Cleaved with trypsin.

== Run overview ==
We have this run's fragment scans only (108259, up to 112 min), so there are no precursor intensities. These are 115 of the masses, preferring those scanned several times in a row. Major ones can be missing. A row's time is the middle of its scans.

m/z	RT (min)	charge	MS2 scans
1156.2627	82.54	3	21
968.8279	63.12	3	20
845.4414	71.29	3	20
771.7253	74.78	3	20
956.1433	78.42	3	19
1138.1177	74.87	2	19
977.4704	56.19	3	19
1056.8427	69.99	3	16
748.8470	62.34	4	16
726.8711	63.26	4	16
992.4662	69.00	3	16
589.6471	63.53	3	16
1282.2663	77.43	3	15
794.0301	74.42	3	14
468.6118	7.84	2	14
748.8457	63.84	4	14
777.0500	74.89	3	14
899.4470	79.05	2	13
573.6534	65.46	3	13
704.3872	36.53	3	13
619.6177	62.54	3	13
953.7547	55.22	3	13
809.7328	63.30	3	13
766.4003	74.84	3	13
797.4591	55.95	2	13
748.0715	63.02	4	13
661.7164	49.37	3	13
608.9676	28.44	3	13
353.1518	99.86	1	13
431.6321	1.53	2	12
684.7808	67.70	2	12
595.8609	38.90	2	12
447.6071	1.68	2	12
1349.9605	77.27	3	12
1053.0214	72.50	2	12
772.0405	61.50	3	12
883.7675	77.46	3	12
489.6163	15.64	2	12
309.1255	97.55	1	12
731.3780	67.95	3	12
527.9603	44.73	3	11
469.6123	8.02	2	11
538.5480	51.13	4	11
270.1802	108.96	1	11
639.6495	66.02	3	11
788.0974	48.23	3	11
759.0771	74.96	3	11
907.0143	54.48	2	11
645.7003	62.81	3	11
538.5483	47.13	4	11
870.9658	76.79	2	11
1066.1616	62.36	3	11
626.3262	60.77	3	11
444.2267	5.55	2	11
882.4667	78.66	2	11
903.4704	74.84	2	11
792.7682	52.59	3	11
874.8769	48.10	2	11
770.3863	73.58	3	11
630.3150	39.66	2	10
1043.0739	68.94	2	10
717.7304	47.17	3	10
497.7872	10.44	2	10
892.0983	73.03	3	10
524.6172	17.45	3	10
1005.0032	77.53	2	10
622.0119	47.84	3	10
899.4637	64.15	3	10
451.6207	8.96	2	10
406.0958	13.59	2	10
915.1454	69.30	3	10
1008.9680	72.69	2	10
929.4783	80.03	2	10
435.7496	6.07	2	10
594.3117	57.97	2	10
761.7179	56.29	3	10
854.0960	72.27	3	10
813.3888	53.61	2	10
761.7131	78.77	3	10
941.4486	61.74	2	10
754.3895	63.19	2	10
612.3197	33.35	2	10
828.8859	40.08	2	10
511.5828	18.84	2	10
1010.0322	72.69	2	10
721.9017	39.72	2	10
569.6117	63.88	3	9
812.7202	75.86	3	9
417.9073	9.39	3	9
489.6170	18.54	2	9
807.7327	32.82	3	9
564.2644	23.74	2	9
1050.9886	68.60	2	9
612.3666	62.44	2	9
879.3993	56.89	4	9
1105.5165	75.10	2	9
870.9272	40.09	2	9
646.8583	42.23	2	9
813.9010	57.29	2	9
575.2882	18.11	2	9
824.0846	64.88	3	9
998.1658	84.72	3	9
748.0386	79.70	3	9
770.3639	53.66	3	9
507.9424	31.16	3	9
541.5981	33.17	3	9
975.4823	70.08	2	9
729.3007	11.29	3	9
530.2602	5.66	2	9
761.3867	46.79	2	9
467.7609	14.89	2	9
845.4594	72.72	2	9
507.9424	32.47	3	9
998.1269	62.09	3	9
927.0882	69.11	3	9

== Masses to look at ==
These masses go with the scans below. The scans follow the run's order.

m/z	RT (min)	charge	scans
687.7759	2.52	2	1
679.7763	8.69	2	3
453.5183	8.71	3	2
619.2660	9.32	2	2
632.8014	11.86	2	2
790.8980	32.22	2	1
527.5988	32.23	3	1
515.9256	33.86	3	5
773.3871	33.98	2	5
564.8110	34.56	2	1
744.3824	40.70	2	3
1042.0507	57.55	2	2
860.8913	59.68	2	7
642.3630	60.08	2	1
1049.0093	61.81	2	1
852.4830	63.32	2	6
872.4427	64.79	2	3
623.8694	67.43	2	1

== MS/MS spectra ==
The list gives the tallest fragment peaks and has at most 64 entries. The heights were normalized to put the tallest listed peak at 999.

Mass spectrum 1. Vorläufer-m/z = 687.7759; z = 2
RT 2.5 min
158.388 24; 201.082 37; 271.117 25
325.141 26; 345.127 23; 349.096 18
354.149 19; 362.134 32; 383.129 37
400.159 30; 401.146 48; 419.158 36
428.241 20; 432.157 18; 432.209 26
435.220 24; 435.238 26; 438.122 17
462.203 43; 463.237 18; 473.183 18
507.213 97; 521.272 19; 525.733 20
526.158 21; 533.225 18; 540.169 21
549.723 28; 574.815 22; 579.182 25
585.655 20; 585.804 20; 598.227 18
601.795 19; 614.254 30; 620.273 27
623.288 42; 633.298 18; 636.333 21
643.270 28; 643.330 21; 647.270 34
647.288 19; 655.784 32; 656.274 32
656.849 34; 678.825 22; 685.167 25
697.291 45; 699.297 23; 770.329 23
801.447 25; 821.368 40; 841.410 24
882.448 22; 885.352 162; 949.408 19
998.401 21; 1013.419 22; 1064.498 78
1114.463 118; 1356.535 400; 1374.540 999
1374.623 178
Annotated peaks: 435.238 y3, 697.291 y5, 885.352 y7, 1013.419 y9, 507.213 y9^2, 1114.463 y10, 362.134 b3, 419.158 b4, 633.298 y5-CH4SO, 614.254 y11-H2O^2, 401.146 b4-H2O, 1374.540 p
First choice: EMTGAGMM(ox)DC(cam)KK (prob. 95%)

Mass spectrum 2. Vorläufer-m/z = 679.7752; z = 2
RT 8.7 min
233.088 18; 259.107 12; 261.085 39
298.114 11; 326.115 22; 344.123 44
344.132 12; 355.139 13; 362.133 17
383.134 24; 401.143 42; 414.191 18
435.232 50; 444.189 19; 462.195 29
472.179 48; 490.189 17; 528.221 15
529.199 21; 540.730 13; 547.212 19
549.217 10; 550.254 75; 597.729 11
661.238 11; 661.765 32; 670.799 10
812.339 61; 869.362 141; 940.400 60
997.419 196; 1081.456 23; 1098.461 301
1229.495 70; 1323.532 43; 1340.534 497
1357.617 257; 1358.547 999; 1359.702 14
Relative to scan 1, this peptide measures about 16.00 Da lighter. Recurring here: that scan's b3 and y3. Moved by the same mass: that scan's y7 to 869.362, y9 to 997.419, y10 to 1098.461.
Annotated peaks: 435.232 y3, 550.254 y4, 812.339 y6, 869.362 y7, 940.400 y8, 997.419 y9, 1098.461 y10, 1229.495 y11, 261.085 b2, 362.133 b3, 490.189 b5, 547.212 b6, 462.195 y8-NH3^2, 1081.456 y10-NH3, 540.730 y10-H2O^2, 344.123 b3-H2O, 401.143 b4-H2O, 472.179 b5-H2O, 529.199 b6-H2O, 597.729 b11-H2O^2, 233.088 a2, 1358.547 p
First choice: EMTGAGMMDC(cam)KK (prob. 99%)

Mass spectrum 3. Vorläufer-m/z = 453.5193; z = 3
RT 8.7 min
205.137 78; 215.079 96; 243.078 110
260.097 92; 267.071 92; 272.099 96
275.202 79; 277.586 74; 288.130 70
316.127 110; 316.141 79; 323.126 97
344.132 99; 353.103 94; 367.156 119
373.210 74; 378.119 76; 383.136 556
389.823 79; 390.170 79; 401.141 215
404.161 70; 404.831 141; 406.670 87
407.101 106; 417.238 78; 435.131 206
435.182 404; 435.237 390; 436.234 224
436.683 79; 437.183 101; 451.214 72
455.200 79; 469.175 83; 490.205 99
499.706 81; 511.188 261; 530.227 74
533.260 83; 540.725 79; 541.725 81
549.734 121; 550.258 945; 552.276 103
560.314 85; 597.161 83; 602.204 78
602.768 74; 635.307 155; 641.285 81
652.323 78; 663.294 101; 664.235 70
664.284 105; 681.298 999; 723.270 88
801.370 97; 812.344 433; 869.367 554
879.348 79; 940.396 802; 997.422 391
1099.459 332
Same neutral mass as scan 2, at another charge and at about the same time. Recurring here: scan 2's y3, y4, y6, y7, y8 and y9.
Annotated peaks: 275.202 y2, 435.237 y3, 550.258 y4, 681.298 y5, 812.344 y6, 406.670 y6^2, 869.367 y7, 435.182 y7^2, 940.396 y8, 997.422 y9, 549.734 y10^2, 490.205 b5, 663.294 y5-H2O, 664.284 y5-NH3, 540.725 y10-H2O^2, 243.078 b2-H2O, 344.132 b3-H2O, 401.141 b4-H2O, 407.101 internal-MDC(cam), 435.131 internal-GMMD
First choice: EMTGAGMMDC(cam)KK (prob. 99%)

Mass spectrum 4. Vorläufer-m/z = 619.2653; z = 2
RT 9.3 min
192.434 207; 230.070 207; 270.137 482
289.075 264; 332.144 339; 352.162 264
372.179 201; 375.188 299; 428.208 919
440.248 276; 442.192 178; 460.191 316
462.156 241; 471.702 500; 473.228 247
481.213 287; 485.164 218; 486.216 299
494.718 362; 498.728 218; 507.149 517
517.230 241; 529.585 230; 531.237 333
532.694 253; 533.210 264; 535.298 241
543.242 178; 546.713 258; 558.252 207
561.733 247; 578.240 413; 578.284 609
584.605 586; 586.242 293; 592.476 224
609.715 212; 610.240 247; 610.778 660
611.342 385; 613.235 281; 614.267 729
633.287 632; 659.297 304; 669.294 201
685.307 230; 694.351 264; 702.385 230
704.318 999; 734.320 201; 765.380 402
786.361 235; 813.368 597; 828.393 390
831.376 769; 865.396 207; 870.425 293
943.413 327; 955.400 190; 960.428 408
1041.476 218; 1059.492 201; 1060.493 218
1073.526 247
Annotated peaks: 734.320 y6, 375.188 b4, 831.376 b8, 960.428 b9, 1059.492 b10, 486.216 b5-H2O, 614.267 b6-H2O, 685.307 b7-H2O, 813.368 b8-H2O, 943.413 b9-NH3, 1041.476 b10-H2O, 1060.493 b10 13C
First choice: TATTEQAQEVC(cam) (prob. 99%)

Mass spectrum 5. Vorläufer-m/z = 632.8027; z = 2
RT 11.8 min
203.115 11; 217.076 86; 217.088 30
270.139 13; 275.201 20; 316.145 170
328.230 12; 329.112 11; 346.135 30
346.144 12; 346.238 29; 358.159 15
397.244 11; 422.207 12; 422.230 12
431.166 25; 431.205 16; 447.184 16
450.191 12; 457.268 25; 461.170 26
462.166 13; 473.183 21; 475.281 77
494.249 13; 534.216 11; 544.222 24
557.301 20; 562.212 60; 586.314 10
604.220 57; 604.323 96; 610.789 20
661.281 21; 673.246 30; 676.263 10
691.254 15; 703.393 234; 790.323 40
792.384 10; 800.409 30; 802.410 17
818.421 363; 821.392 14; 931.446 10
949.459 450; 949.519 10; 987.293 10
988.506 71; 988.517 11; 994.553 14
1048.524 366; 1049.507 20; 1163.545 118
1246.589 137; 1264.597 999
Annotated peaks: 275.201 y2, 346.238 y3, 475.281 y4, 604.323 y5, 703.393 y6, 818.421 y7, 949.459 y8, 1048.524 y9, 1163.545 y10, 217.076 b2, 316.145 b3, 447.184 b4, 562.212 b5, 661.281 b6, 790.323 b7, 328.230 y3-H2O, 457.268 y4-H2O, 586.314 y5-H2O, 800.409 y7-H2O, 931.446 y8-H2O, 534.216 a5, 1264.597 p, 358.159 internal-VEE, 473.183 internal-DVEE
First choice: TDVMDVEEAKK (prob. 99%)

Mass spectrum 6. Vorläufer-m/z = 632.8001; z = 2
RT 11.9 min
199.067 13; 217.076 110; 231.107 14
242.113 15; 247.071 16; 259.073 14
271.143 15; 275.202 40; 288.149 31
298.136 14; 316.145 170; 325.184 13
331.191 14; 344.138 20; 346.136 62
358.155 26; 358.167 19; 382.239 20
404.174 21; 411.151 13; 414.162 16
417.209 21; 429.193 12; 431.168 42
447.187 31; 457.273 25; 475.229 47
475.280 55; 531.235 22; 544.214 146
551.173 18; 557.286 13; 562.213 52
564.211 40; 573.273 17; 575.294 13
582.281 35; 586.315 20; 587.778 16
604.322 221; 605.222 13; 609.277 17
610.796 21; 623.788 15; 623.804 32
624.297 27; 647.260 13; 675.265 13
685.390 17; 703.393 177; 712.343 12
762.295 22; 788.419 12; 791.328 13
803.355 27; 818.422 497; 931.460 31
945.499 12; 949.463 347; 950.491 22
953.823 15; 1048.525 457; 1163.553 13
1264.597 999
Same precursor as scan 5 and at about the same time. Shared peaks include scan 5's y2, y4, y5, y6, y7, y8, y9 and y10.
Annotated peaks: 275.202 y2, 475.280 y4, 604.322 y5, 703.393 y6, 818.422 y7, 949.463 y8, 475.229 y8^2, 1048.525 y9, 1163.553 y10, 582.281 y10^2, 217.076 b2, 316.145 b3, 447.187 b4, 562.213 b5, 457.273 y4-H2O, 586.315 y5-H2O, 685.390 y6-H2O, 931.460 y8-H2O, 573.273 y10-H2O^2, 199.067 b2-H2O, 298.136 b3-H2O, 544.214 b5-H2O, 288.149 a3, 623.804 p-H2O^2, 624.297 p-NH3^2, 1264.597 p, 247.071 internal-MD, 429.193 internal-VEEA
First choice: TDVMDVEEAKK (prob. 99%)

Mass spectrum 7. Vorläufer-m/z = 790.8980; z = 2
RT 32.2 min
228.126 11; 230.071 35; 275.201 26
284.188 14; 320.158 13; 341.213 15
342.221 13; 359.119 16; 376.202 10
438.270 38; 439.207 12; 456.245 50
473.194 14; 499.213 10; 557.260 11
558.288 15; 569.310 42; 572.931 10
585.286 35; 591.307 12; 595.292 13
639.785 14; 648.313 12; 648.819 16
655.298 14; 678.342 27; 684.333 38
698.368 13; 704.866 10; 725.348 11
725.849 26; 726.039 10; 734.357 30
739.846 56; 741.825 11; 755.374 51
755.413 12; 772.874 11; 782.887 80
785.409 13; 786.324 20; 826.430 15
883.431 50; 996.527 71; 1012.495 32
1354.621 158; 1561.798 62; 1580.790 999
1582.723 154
Annotated peaks: 438.270 y3, 569.310 y4, 684.333 y5, 755.374 y6, 883.431 y7, 996.527 y8, 1354.621 y11, 734.357 y12^2, 341.213 b3, 456.245 b4, 585.286 b5, 698.368 b6, 826.430 b7, 1012.495 b9, 725.348 y12-H2O^2, 725.849 y12-NH3^2, 1580.790 p, 359.119 internal-NDE
First choice: LINDELQADMYKK (prob. 99%)

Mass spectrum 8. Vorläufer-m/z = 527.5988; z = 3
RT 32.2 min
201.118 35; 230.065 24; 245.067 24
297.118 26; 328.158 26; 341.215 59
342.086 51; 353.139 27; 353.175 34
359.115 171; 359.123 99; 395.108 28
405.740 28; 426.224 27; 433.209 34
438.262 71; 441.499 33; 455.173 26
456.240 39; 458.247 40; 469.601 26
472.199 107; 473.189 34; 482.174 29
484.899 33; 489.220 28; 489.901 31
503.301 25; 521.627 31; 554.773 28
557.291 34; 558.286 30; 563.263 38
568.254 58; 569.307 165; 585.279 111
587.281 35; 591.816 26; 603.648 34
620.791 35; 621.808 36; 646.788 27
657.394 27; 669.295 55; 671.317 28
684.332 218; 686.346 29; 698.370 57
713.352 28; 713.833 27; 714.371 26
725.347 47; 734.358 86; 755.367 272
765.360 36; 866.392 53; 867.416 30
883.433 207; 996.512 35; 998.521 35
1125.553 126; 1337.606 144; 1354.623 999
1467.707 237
Same neutral mass as scan 7, at another charge and at about the same time. The peaks in common include that scan's y3, y4, y5, y6, y7, y8, y11 and y12^2.
Annotated peaks: 438.262 y3, 569.307 y4, 684.332 y5, 755.367 y6, 883.433 y7, 996.512 y8, 1125.553 y9, 620.791 y10^2, 1354.623 y11, 1467.707 y12, 734.358 y12^2, 341.215 b3, 456.240 b4, 585.279 b5, 698.370 b6, 866.392 y7-NH3, 433.209 y7-H2O^2, 554.773 y9-NH3^2, 1337.606 y11-NH3, 669.295 y11-NH3^2, 725.347 y12-H2O^2, 568.254 b5-NH3, 557.291 a5, 359.115 internal-NDE, 472.199 internal-INDE
First choice: LINDELQADMYKK (prob. 99%)

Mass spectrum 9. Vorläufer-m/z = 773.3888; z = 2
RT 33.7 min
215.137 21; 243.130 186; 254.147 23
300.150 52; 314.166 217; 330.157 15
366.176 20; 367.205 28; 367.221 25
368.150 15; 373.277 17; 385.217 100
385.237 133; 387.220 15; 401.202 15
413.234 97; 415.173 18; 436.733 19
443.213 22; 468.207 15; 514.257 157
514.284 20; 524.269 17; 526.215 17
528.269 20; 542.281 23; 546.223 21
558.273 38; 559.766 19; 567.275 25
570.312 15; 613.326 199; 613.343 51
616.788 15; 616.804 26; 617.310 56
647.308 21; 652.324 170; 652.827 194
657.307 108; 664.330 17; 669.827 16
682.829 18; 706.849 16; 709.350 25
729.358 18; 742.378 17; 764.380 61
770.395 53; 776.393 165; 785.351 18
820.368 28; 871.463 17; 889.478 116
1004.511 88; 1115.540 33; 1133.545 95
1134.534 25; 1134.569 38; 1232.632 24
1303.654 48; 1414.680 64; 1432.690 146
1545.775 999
Annotated peaks: 385.217 y3, 514.257 y4, 613.326 y5, 776.393 y6, 889.478 y7, 1004.511 y8, 1133.545 y9, 567.275 y9^2, 1232.632 y10, 616.804 y10^2, 1303.654 y11, 652.324 y11^2, 1432.690 y12, 243.130 b2, 314.166 b3, 413.234 b4, 542.281 b5, 657.307 b6, 770.395 b7, 367.205 y3-H2O, 871.463 y7-H2O, 436.733 y7-NH3^2, 1115.540 y9-H2O, 558.273 y9-H2O^2, 1414.680 y12-H2O, 524.269 b5-H2O, 215.137 a2, 514.284 a5, 764.380 p-H2O^2, 1545.775 p, 366.176 internal-VEH, 652.827 y11^2 13C
First choice: IEAVEDLYVEHTK (prob. 99%)

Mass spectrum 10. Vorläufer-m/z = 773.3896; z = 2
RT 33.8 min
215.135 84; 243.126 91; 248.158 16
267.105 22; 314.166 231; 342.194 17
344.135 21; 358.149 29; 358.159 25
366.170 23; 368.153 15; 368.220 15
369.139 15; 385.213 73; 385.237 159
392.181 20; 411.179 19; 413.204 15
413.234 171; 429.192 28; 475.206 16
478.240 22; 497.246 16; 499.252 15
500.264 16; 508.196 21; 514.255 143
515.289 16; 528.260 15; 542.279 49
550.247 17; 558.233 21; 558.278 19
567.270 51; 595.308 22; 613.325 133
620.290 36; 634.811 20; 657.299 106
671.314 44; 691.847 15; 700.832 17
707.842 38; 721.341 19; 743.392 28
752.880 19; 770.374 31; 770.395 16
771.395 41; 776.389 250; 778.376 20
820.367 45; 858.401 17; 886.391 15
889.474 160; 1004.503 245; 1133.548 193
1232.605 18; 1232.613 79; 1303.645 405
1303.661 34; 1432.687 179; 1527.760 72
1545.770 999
Same precursor as scan 9 and at about the same time. The peaks in common include that scan's y6, y7, y8, y9, y9^2, y10, y11 and y12.
Annotated peaks: 248.158 y2, 385.213 y3, 514.255 y4, 613.325 y5, 776.389 y6, 889.474 y7, 1004.503 y8, 1133.548 y9, 567.270 y9^2, 1232.613 y10, 1303.661 y11, 1432.687 y12, 314.166 b3, 413.234 b4, 542.279 b5, 657.299 b6, 770.395 b7, 595.308 y5-H2O, 558.278 y9-H2O^2, 707.842 y12-H2O^2, 215.135 a2, 1545.770 p, 267.105 internal-EH, 358.159 internal-EDL, 368.153 internal-EHT, 392.181 internal-DLY, 429.192 internal-EAVE
First choice: IEAVEDLYVEHTK (prob. 99%)

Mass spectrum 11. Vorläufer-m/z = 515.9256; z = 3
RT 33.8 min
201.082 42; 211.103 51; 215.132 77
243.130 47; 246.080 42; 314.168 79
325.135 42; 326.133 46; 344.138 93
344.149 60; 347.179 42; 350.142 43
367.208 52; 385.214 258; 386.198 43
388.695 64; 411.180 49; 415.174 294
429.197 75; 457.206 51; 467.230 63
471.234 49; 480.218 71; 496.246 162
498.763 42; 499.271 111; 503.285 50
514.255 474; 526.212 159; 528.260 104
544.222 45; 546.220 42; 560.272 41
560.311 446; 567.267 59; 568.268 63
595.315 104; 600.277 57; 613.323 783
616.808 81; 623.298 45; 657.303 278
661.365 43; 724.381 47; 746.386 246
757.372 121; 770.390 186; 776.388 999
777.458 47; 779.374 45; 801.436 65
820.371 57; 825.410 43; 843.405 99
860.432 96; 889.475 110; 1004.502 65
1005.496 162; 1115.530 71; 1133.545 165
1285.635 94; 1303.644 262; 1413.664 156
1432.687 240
The same neutral mass as scan 9, in a different charge state and at about the same time. Shared peaks include that scan's y6, y7, y8, y9, y9^2, y10^2, y11 and y12.
Annotated peaks: 385.214 y3, 514.255 y4, 613.323 y5, 776.388 y6, 388.695 y6^2, 889.475 y7, 1004.502 y8, 1133.545 y9, 567.267 y9^2, 616.808 y10^2, 1303.644 y11, 1432.687 y12, 243.130 b2, 314.168 b3, 657.303 b6, 770.390 b7, 367.208 y3-H2O, 496.246 y4-H2O, 595.315 y5-H2O, 1115.530 y9-H2O, 1285.635 y11-H2O, 429.197 internal-EAVE
First choice: IEAVEDLYVEHTK (prob. 99%)
Apparently also in the isolation window: GLNWGGSLAR [z=2] - 471.234 b4, 560.311 y6, 746.386 y7, 860.432 y8

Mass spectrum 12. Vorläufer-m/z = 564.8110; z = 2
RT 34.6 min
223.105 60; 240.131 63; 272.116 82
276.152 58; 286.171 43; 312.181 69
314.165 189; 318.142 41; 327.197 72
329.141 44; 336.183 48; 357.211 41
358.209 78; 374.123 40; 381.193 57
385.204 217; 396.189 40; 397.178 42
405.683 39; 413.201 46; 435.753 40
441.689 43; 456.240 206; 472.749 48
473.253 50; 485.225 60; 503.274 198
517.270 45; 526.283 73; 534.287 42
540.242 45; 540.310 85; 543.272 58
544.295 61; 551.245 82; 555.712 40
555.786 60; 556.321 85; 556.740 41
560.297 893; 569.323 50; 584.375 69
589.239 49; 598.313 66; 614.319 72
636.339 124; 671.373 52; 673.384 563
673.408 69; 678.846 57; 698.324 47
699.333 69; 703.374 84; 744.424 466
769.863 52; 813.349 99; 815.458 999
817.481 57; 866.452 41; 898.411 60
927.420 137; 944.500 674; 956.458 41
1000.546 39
Annotated peaks: 276.152 y2, 503.274 y4, 560.297 y5, 673.384 y6, 744.424 y7, 815.458 y8, 944.500 y9, 472.749 y9^2, 314.165 b3, 385.204 b4, 456.240 b5, 569.323 b6, 543.272 y5-NH3, 286.171 a3, 357.211 a4, 473.253 y9^2 13C
First choice: ALEAALGNIEK (prob. 99%)

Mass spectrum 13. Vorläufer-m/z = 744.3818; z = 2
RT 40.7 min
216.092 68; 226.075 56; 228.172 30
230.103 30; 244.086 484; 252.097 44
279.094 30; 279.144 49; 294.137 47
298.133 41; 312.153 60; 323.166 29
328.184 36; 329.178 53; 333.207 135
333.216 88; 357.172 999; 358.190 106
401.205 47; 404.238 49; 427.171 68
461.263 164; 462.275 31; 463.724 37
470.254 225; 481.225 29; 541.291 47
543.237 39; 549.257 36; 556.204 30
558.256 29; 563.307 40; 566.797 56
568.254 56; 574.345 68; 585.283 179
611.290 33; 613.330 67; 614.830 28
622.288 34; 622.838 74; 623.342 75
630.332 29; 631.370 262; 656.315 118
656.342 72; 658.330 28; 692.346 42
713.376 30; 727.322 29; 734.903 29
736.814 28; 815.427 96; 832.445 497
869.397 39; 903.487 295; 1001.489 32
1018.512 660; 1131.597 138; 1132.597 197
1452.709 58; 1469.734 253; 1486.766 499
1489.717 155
Annotated peaks: 333.216 y3, 404.238 y4, 461.263 y5, 574.345 y6, 631.370 y7, 832.445 y9, 903.487 y10, 1018.512 y11, 1131.597 y12, 622.838 y13^2, 244.086 b2, 357.172 b3, 470.254 b4, 585.283 b5, 656.315 b6, 815.427 y9-NH3, 1001.489 y11-NH3, 226.075 b2-H2O, 568.254 b5-NH3, 216.092 a2, 329.178 a3, 623.342 y13^2 13C
First choice: NEILDASNGLGASVK (prob. 99%)

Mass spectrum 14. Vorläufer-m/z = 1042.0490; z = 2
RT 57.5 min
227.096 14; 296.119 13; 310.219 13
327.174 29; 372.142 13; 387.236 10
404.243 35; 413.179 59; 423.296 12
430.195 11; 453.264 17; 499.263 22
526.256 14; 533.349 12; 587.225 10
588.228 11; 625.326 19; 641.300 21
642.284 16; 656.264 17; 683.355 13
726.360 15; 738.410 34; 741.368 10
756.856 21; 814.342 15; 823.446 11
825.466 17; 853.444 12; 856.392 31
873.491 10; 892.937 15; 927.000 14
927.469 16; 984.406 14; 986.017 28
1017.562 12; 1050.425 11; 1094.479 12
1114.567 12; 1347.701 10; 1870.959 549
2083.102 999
Annotated peaks: 404.243 y4, 1870.959 y16, 625.326 b5, 738.410 b6, 853.444 b7, 1114.567 y10-NH3, 927.469 y16-NH3^2, 413.179 internal-PEW, 526.256 internal-PEWI
First choice: LVPEWIDVDQENLKGTVK (prob. 90%)

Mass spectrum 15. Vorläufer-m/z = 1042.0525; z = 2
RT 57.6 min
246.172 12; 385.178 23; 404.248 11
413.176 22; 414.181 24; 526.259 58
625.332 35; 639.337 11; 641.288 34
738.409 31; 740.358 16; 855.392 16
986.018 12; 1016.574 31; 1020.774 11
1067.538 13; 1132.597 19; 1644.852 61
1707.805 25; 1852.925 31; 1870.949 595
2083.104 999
The same precursor as scan 14 and at about the same time. The peaks in common include that scan's b5, b6, y4 and y16.
Annotated peaks: 404.248 y4, 1016.574 y9, 1644.852 y14, 1870.949 y16, 625.332 b5, 738.409 b6, 1067.538 b9, 1852.925 y16-H2O, 2083.104 p, 641.288 internal-PEWID, 740.358 internal-PEWIDV
First choice: LVPEWIDVDQENLKGTVK (prob. 90%)

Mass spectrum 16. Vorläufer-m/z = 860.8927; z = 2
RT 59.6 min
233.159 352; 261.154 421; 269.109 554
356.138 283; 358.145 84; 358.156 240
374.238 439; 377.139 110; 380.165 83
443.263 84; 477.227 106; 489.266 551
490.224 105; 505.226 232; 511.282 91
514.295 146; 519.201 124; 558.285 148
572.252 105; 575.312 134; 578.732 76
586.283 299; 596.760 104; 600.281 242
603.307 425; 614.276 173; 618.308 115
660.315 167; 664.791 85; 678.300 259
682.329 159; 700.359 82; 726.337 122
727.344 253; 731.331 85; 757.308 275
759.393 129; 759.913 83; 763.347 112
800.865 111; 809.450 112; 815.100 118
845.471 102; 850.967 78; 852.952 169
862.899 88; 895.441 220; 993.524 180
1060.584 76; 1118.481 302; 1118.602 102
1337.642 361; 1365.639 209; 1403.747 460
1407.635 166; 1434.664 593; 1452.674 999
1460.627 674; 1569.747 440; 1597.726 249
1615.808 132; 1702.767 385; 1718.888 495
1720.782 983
Annotated peaks: 269.109 y2, 356.138 y3, 519.201 y4, 757.308 y6, 1118.481 y9, 1460.627 y12, 261.154 b2, 374.238 b3, 489.266 b4, 603.307 b5, 700.359 b6, 1365.639 b11, 1452.674 b12, 586.283 b5-NH3, 1434.664 b12-H2O, 1597.726 b13-H2O, 233.159 a2, 575.312 a5, 1337.642 a11
First choice: FLLDNPYTHTYSYS (prob. 99%)

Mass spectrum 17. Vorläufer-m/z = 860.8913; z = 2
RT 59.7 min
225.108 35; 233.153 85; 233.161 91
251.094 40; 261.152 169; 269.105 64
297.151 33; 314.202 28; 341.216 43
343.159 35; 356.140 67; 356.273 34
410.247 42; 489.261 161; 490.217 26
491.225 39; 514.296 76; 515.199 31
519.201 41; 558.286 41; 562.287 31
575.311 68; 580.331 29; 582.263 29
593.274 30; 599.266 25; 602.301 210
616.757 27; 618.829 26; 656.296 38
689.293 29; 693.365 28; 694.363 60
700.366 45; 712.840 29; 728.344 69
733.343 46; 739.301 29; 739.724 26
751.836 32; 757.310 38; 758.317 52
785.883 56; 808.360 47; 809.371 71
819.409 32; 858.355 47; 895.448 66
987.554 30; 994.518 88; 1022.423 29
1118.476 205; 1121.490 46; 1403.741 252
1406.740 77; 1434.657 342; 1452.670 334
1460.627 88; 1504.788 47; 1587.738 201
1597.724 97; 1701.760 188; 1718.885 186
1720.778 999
Same precursor as scan 16 and at about the same time. Shared peaks include scan 16's b6, b12, y2, y3, y4, y6, y9 and y12.
Annotated peaks: 269.105 y2, 356.140 y3, 519.201 y4, 757.310 y6, 858.355 y7, 1118.476 y9, 616.757 y10^2, 1460.627 y12, 261.152 b2, 489.261 b4, 700.366 b6, 1452.670 b12, 808.360 b13^2, 739.301 y6-H2O, 593.274 b10-NH3^2, 1434.657 b12-H2O, 1597.724 b13-H2O, 233.161 a2, 1720.778 p, 343.159 internal-LDN
First choice: FLLDNPYTHTYSYS (prob. 99%)

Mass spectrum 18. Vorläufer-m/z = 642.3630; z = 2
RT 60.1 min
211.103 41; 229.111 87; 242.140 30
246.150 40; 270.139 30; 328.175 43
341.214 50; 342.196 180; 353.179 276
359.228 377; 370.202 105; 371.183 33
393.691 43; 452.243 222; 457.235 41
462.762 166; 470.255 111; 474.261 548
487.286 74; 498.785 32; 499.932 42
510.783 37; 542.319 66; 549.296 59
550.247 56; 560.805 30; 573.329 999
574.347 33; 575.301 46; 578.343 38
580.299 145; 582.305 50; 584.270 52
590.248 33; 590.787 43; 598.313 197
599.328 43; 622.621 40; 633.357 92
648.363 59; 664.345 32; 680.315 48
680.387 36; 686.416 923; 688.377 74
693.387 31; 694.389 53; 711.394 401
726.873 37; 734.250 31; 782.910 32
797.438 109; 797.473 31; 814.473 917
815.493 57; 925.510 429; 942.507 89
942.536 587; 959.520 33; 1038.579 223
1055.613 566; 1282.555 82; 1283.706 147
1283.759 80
Annotated peaks: 246.150 y2, 474.261 y4, 573.329 y5, 686.416 y6, 814.473 y7, 942.536 y8, 1055.613 y9, 342.196 b3, 470.255 b4, 598.313 b5, 711.394 b6, 925.510 b8, 1038.579 b9, 457.235 y4-NH3, 797.438 y7-NH3, 462.762 y8-H2O^2, 211.103 b2-H2O, 452.243 b4-H2O, 580.299 b5-H2O, 693.387 b6-H2O, 694.389 b6-NH3, 633.357 p-H2O^2, 341.214 internal-VLQ, 370.202 internal-LQQ
First choice: EVLQQIVDIAR (prob. 99%)

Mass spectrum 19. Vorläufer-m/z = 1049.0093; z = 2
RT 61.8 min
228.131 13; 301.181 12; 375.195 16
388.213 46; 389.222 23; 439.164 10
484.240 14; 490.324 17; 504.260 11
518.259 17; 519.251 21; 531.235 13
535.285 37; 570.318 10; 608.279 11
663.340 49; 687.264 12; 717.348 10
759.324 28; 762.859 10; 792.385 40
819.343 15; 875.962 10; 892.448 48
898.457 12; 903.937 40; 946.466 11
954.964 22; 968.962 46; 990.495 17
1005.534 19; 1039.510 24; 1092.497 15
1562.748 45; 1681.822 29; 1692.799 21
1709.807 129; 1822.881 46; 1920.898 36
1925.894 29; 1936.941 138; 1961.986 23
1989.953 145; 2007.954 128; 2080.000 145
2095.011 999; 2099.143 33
Annotated peaks: 388.213 y4, 535.285 y5, 663.340 y6, 792.385 y7, 1092.497 y10, 892.448 b8, 1005.534 b9, 1562.748 b14, 1709.807 b15, 1822.881 b16, 1936.941 b17, 968.962 b17^2, 2007.954 b18, 518.259 y5-NH3, 954.964 y17-H2O^2, 1692.799 b15-NH3, 1989.953 b18-H2O
First choice: LGEHNIEVLEGNEQFINAA (prob. 99%)

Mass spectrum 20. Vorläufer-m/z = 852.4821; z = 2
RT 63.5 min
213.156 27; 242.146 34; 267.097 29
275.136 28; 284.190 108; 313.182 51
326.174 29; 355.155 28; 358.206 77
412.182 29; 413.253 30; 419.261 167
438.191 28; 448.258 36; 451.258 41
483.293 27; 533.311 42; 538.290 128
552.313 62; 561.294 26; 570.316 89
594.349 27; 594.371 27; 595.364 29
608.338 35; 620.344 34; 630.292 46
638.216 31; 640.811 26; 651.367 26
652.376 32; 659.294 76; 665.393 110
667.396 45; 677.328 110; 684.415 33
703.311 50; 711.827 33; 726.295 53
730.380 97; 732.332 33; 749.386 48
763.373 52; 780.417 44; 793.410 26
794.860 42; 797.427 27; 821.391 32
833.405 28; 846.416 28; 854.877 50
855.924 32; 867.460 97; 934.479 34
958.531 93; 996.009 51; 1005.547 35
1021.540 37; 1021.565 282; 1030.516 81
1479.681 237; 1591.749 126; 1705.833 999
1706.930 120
Annotated peaks: none
First choice: unassigned

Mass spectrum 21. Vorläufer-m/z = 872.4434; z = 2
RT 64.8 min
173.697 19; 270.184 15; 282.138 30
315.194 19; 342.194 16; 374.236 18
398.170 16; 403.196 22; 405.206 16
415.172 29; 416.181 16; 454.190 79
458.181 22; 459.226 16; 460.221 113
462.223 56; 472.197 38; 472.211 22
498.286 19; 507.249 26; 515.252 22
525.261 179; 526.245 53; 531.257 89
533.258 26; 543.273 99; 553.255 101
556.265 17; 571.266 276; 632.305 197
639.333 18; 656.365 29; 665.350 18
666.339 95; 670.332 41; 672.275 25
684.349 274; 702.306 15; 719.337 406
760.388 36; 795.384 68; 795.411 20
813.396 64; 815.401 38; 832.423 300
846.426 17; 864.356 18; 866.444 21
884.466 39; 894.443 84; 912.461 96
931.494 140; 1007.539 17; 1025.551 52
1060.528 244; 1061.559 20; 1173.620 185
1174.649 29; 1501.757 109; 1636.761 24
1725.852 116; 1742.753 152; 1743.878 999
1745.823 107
Annotated peaks: 403.196 y3, 460.221 y4, 531.257 y5, 632.305 y6, 719.337 y7, 832.423 y8, 931.494 y9, 1060.528 y10, 1173.620 y11, 665.350 y13^2, 1501.757 y15, 415.172 b4, 472.197 b5, 571.266 b6, 684.349 b7, 813.396 b8, 912.461 b9, 1025.551 b10, 702.306 y7-NH3, 815.401 y8-NH3, 656.365 y13-H2O^2, 282.138 b3-H2O, 454.190 b5-H2O, 553.255 b6-H2O, 666.339 b7-H2O, 795.384 b8-H2O, 894.443 b9-H2O, 1007.539 b10-H2O, 543.273 a6, 884.466 a9, 1743.878 p
First choice: EIGDGVIEVLSTAGNNR (prob. 99%)

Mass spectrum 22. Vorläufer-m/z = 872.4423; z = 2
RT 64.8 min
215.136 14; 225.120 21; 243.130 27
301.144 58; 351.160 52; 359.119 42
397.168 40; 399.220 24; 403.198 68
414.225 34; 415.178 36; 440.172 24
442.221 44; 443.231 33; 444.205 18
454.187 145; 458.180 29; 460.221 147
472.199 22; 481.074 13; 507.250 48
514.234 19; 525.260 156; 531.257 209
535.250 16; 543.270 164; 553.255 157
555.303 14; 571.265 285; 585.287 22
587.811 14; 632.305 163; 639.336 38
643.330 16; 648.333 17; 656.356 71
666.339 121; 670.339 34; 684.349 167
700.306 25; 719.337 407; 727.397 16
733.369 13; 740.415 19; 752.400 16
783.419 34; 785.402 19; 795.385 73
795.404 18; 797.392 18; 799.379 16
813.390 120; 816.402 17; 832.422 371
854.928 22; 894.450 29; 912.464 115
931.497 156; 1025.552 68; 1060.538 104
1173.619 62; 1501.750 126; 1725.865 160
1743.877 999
The same precursor as scan 21 and at about the same time. Recurring here: scan 21's y5, y6, y7, y8, y9, y10, y11 and y15.
Annotated peaks: 403.198 y3, 460.221 y4, 531.257 y5, 632.305 y6, 719.337 y7, 832.422 y8, 931.497 y9, 1060.538 y10, 1173.619 y11, 1501.750 y15, 243.130 b2, 415.178 b4, 472.199 b5, 571.265 b6, 684.349 b7, 813.390 b8, 912.464 b9, 1025.552 b10, 514.234 y5-NH3, 656.356 y13-H2O^2, 225.120 b2-H2O, 397.168 b4-H2O, 454.187 b5-H2O, 553.255 b6-H2O, 666.339 b7-H2O, 795.385 b8-H2O, 894.450 b9-H2O, 215.136 a2, 444.205 a5, 543.270 a6, 785.402 a8, 1743.877 p, 399.220 internal-GVIE
First choice: EIGDGVIEVLSTAGNNR (prob. 99%)

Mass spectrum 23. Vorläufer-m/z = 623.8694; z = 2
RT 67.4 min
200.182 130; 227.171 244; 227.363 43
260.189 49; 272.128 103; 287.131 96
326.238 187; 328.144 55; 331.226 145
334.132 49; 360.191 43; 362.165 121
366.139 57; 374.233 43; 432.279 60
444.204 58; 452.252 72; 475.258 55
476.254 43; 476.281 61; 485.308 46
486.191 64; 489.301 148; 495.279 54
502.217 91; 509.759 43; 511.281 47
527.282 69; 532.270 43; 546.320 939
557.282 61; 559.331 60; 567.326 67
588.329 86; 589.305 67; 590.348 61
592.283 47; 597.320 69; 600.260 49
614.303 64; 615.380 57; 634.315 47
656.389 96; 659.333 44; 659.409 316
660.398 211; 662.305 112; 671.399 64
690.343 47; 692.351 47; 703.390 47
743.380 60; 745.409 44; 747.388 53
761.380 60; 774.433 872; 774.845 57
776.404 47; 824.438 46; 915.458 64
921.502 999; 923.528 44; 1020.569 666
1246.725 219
Annotated peaks: 331.226 y3, 432.279 y4, 489.301 y5, 546.320 y6, 659.409 y7, 774.433 y8, 921.502 y9, 1020.569 y10, 567.326 y11^2, 227.171 b2, 326.238 b3, 588.329 b5, 452.252 y9-H2O^2, 1246.725 p, 287.131 internal-GGTA
First choice: ILVFDIGGTAIK (prob. 99%)

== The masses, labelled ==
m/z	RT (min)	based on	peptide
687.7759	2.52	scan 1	EMTGAGMM(ox)DC(cam)KK
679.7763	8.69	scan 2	EMTGAGMMDC(cam)KK
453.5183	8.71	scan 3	EMTGAGMMDC(cam)KK
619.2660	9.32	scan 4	TATTEQAQEVC(cam)
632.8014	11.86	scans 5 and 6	TDVMDVEEAKK
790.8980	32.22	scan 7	LINDELQADMYKK
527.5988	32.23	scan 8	LINDELQADMYKK
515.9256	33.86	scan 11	IEAVEDLYVEHTK
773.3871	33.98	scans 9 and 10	IEAVEDLYVEHTK
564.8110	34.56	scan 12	ALEAALGNIEK
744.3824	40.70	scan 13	NEILDASNGLGASVK
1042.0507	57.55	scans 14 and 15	LVPEWIDVDQENLKGTVK
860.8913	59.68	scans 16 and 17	FLLDNPYTHTYSYS
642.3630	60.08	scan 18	EVLQQIVDIAR
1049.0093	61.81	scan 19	LGEHNIEVLEGNEQFINAA
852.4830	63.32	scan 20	unknown
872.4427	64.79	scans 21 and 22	EIGDGVIEVLSTAGNNR
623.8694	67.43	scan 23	ILVFDIGGTAIK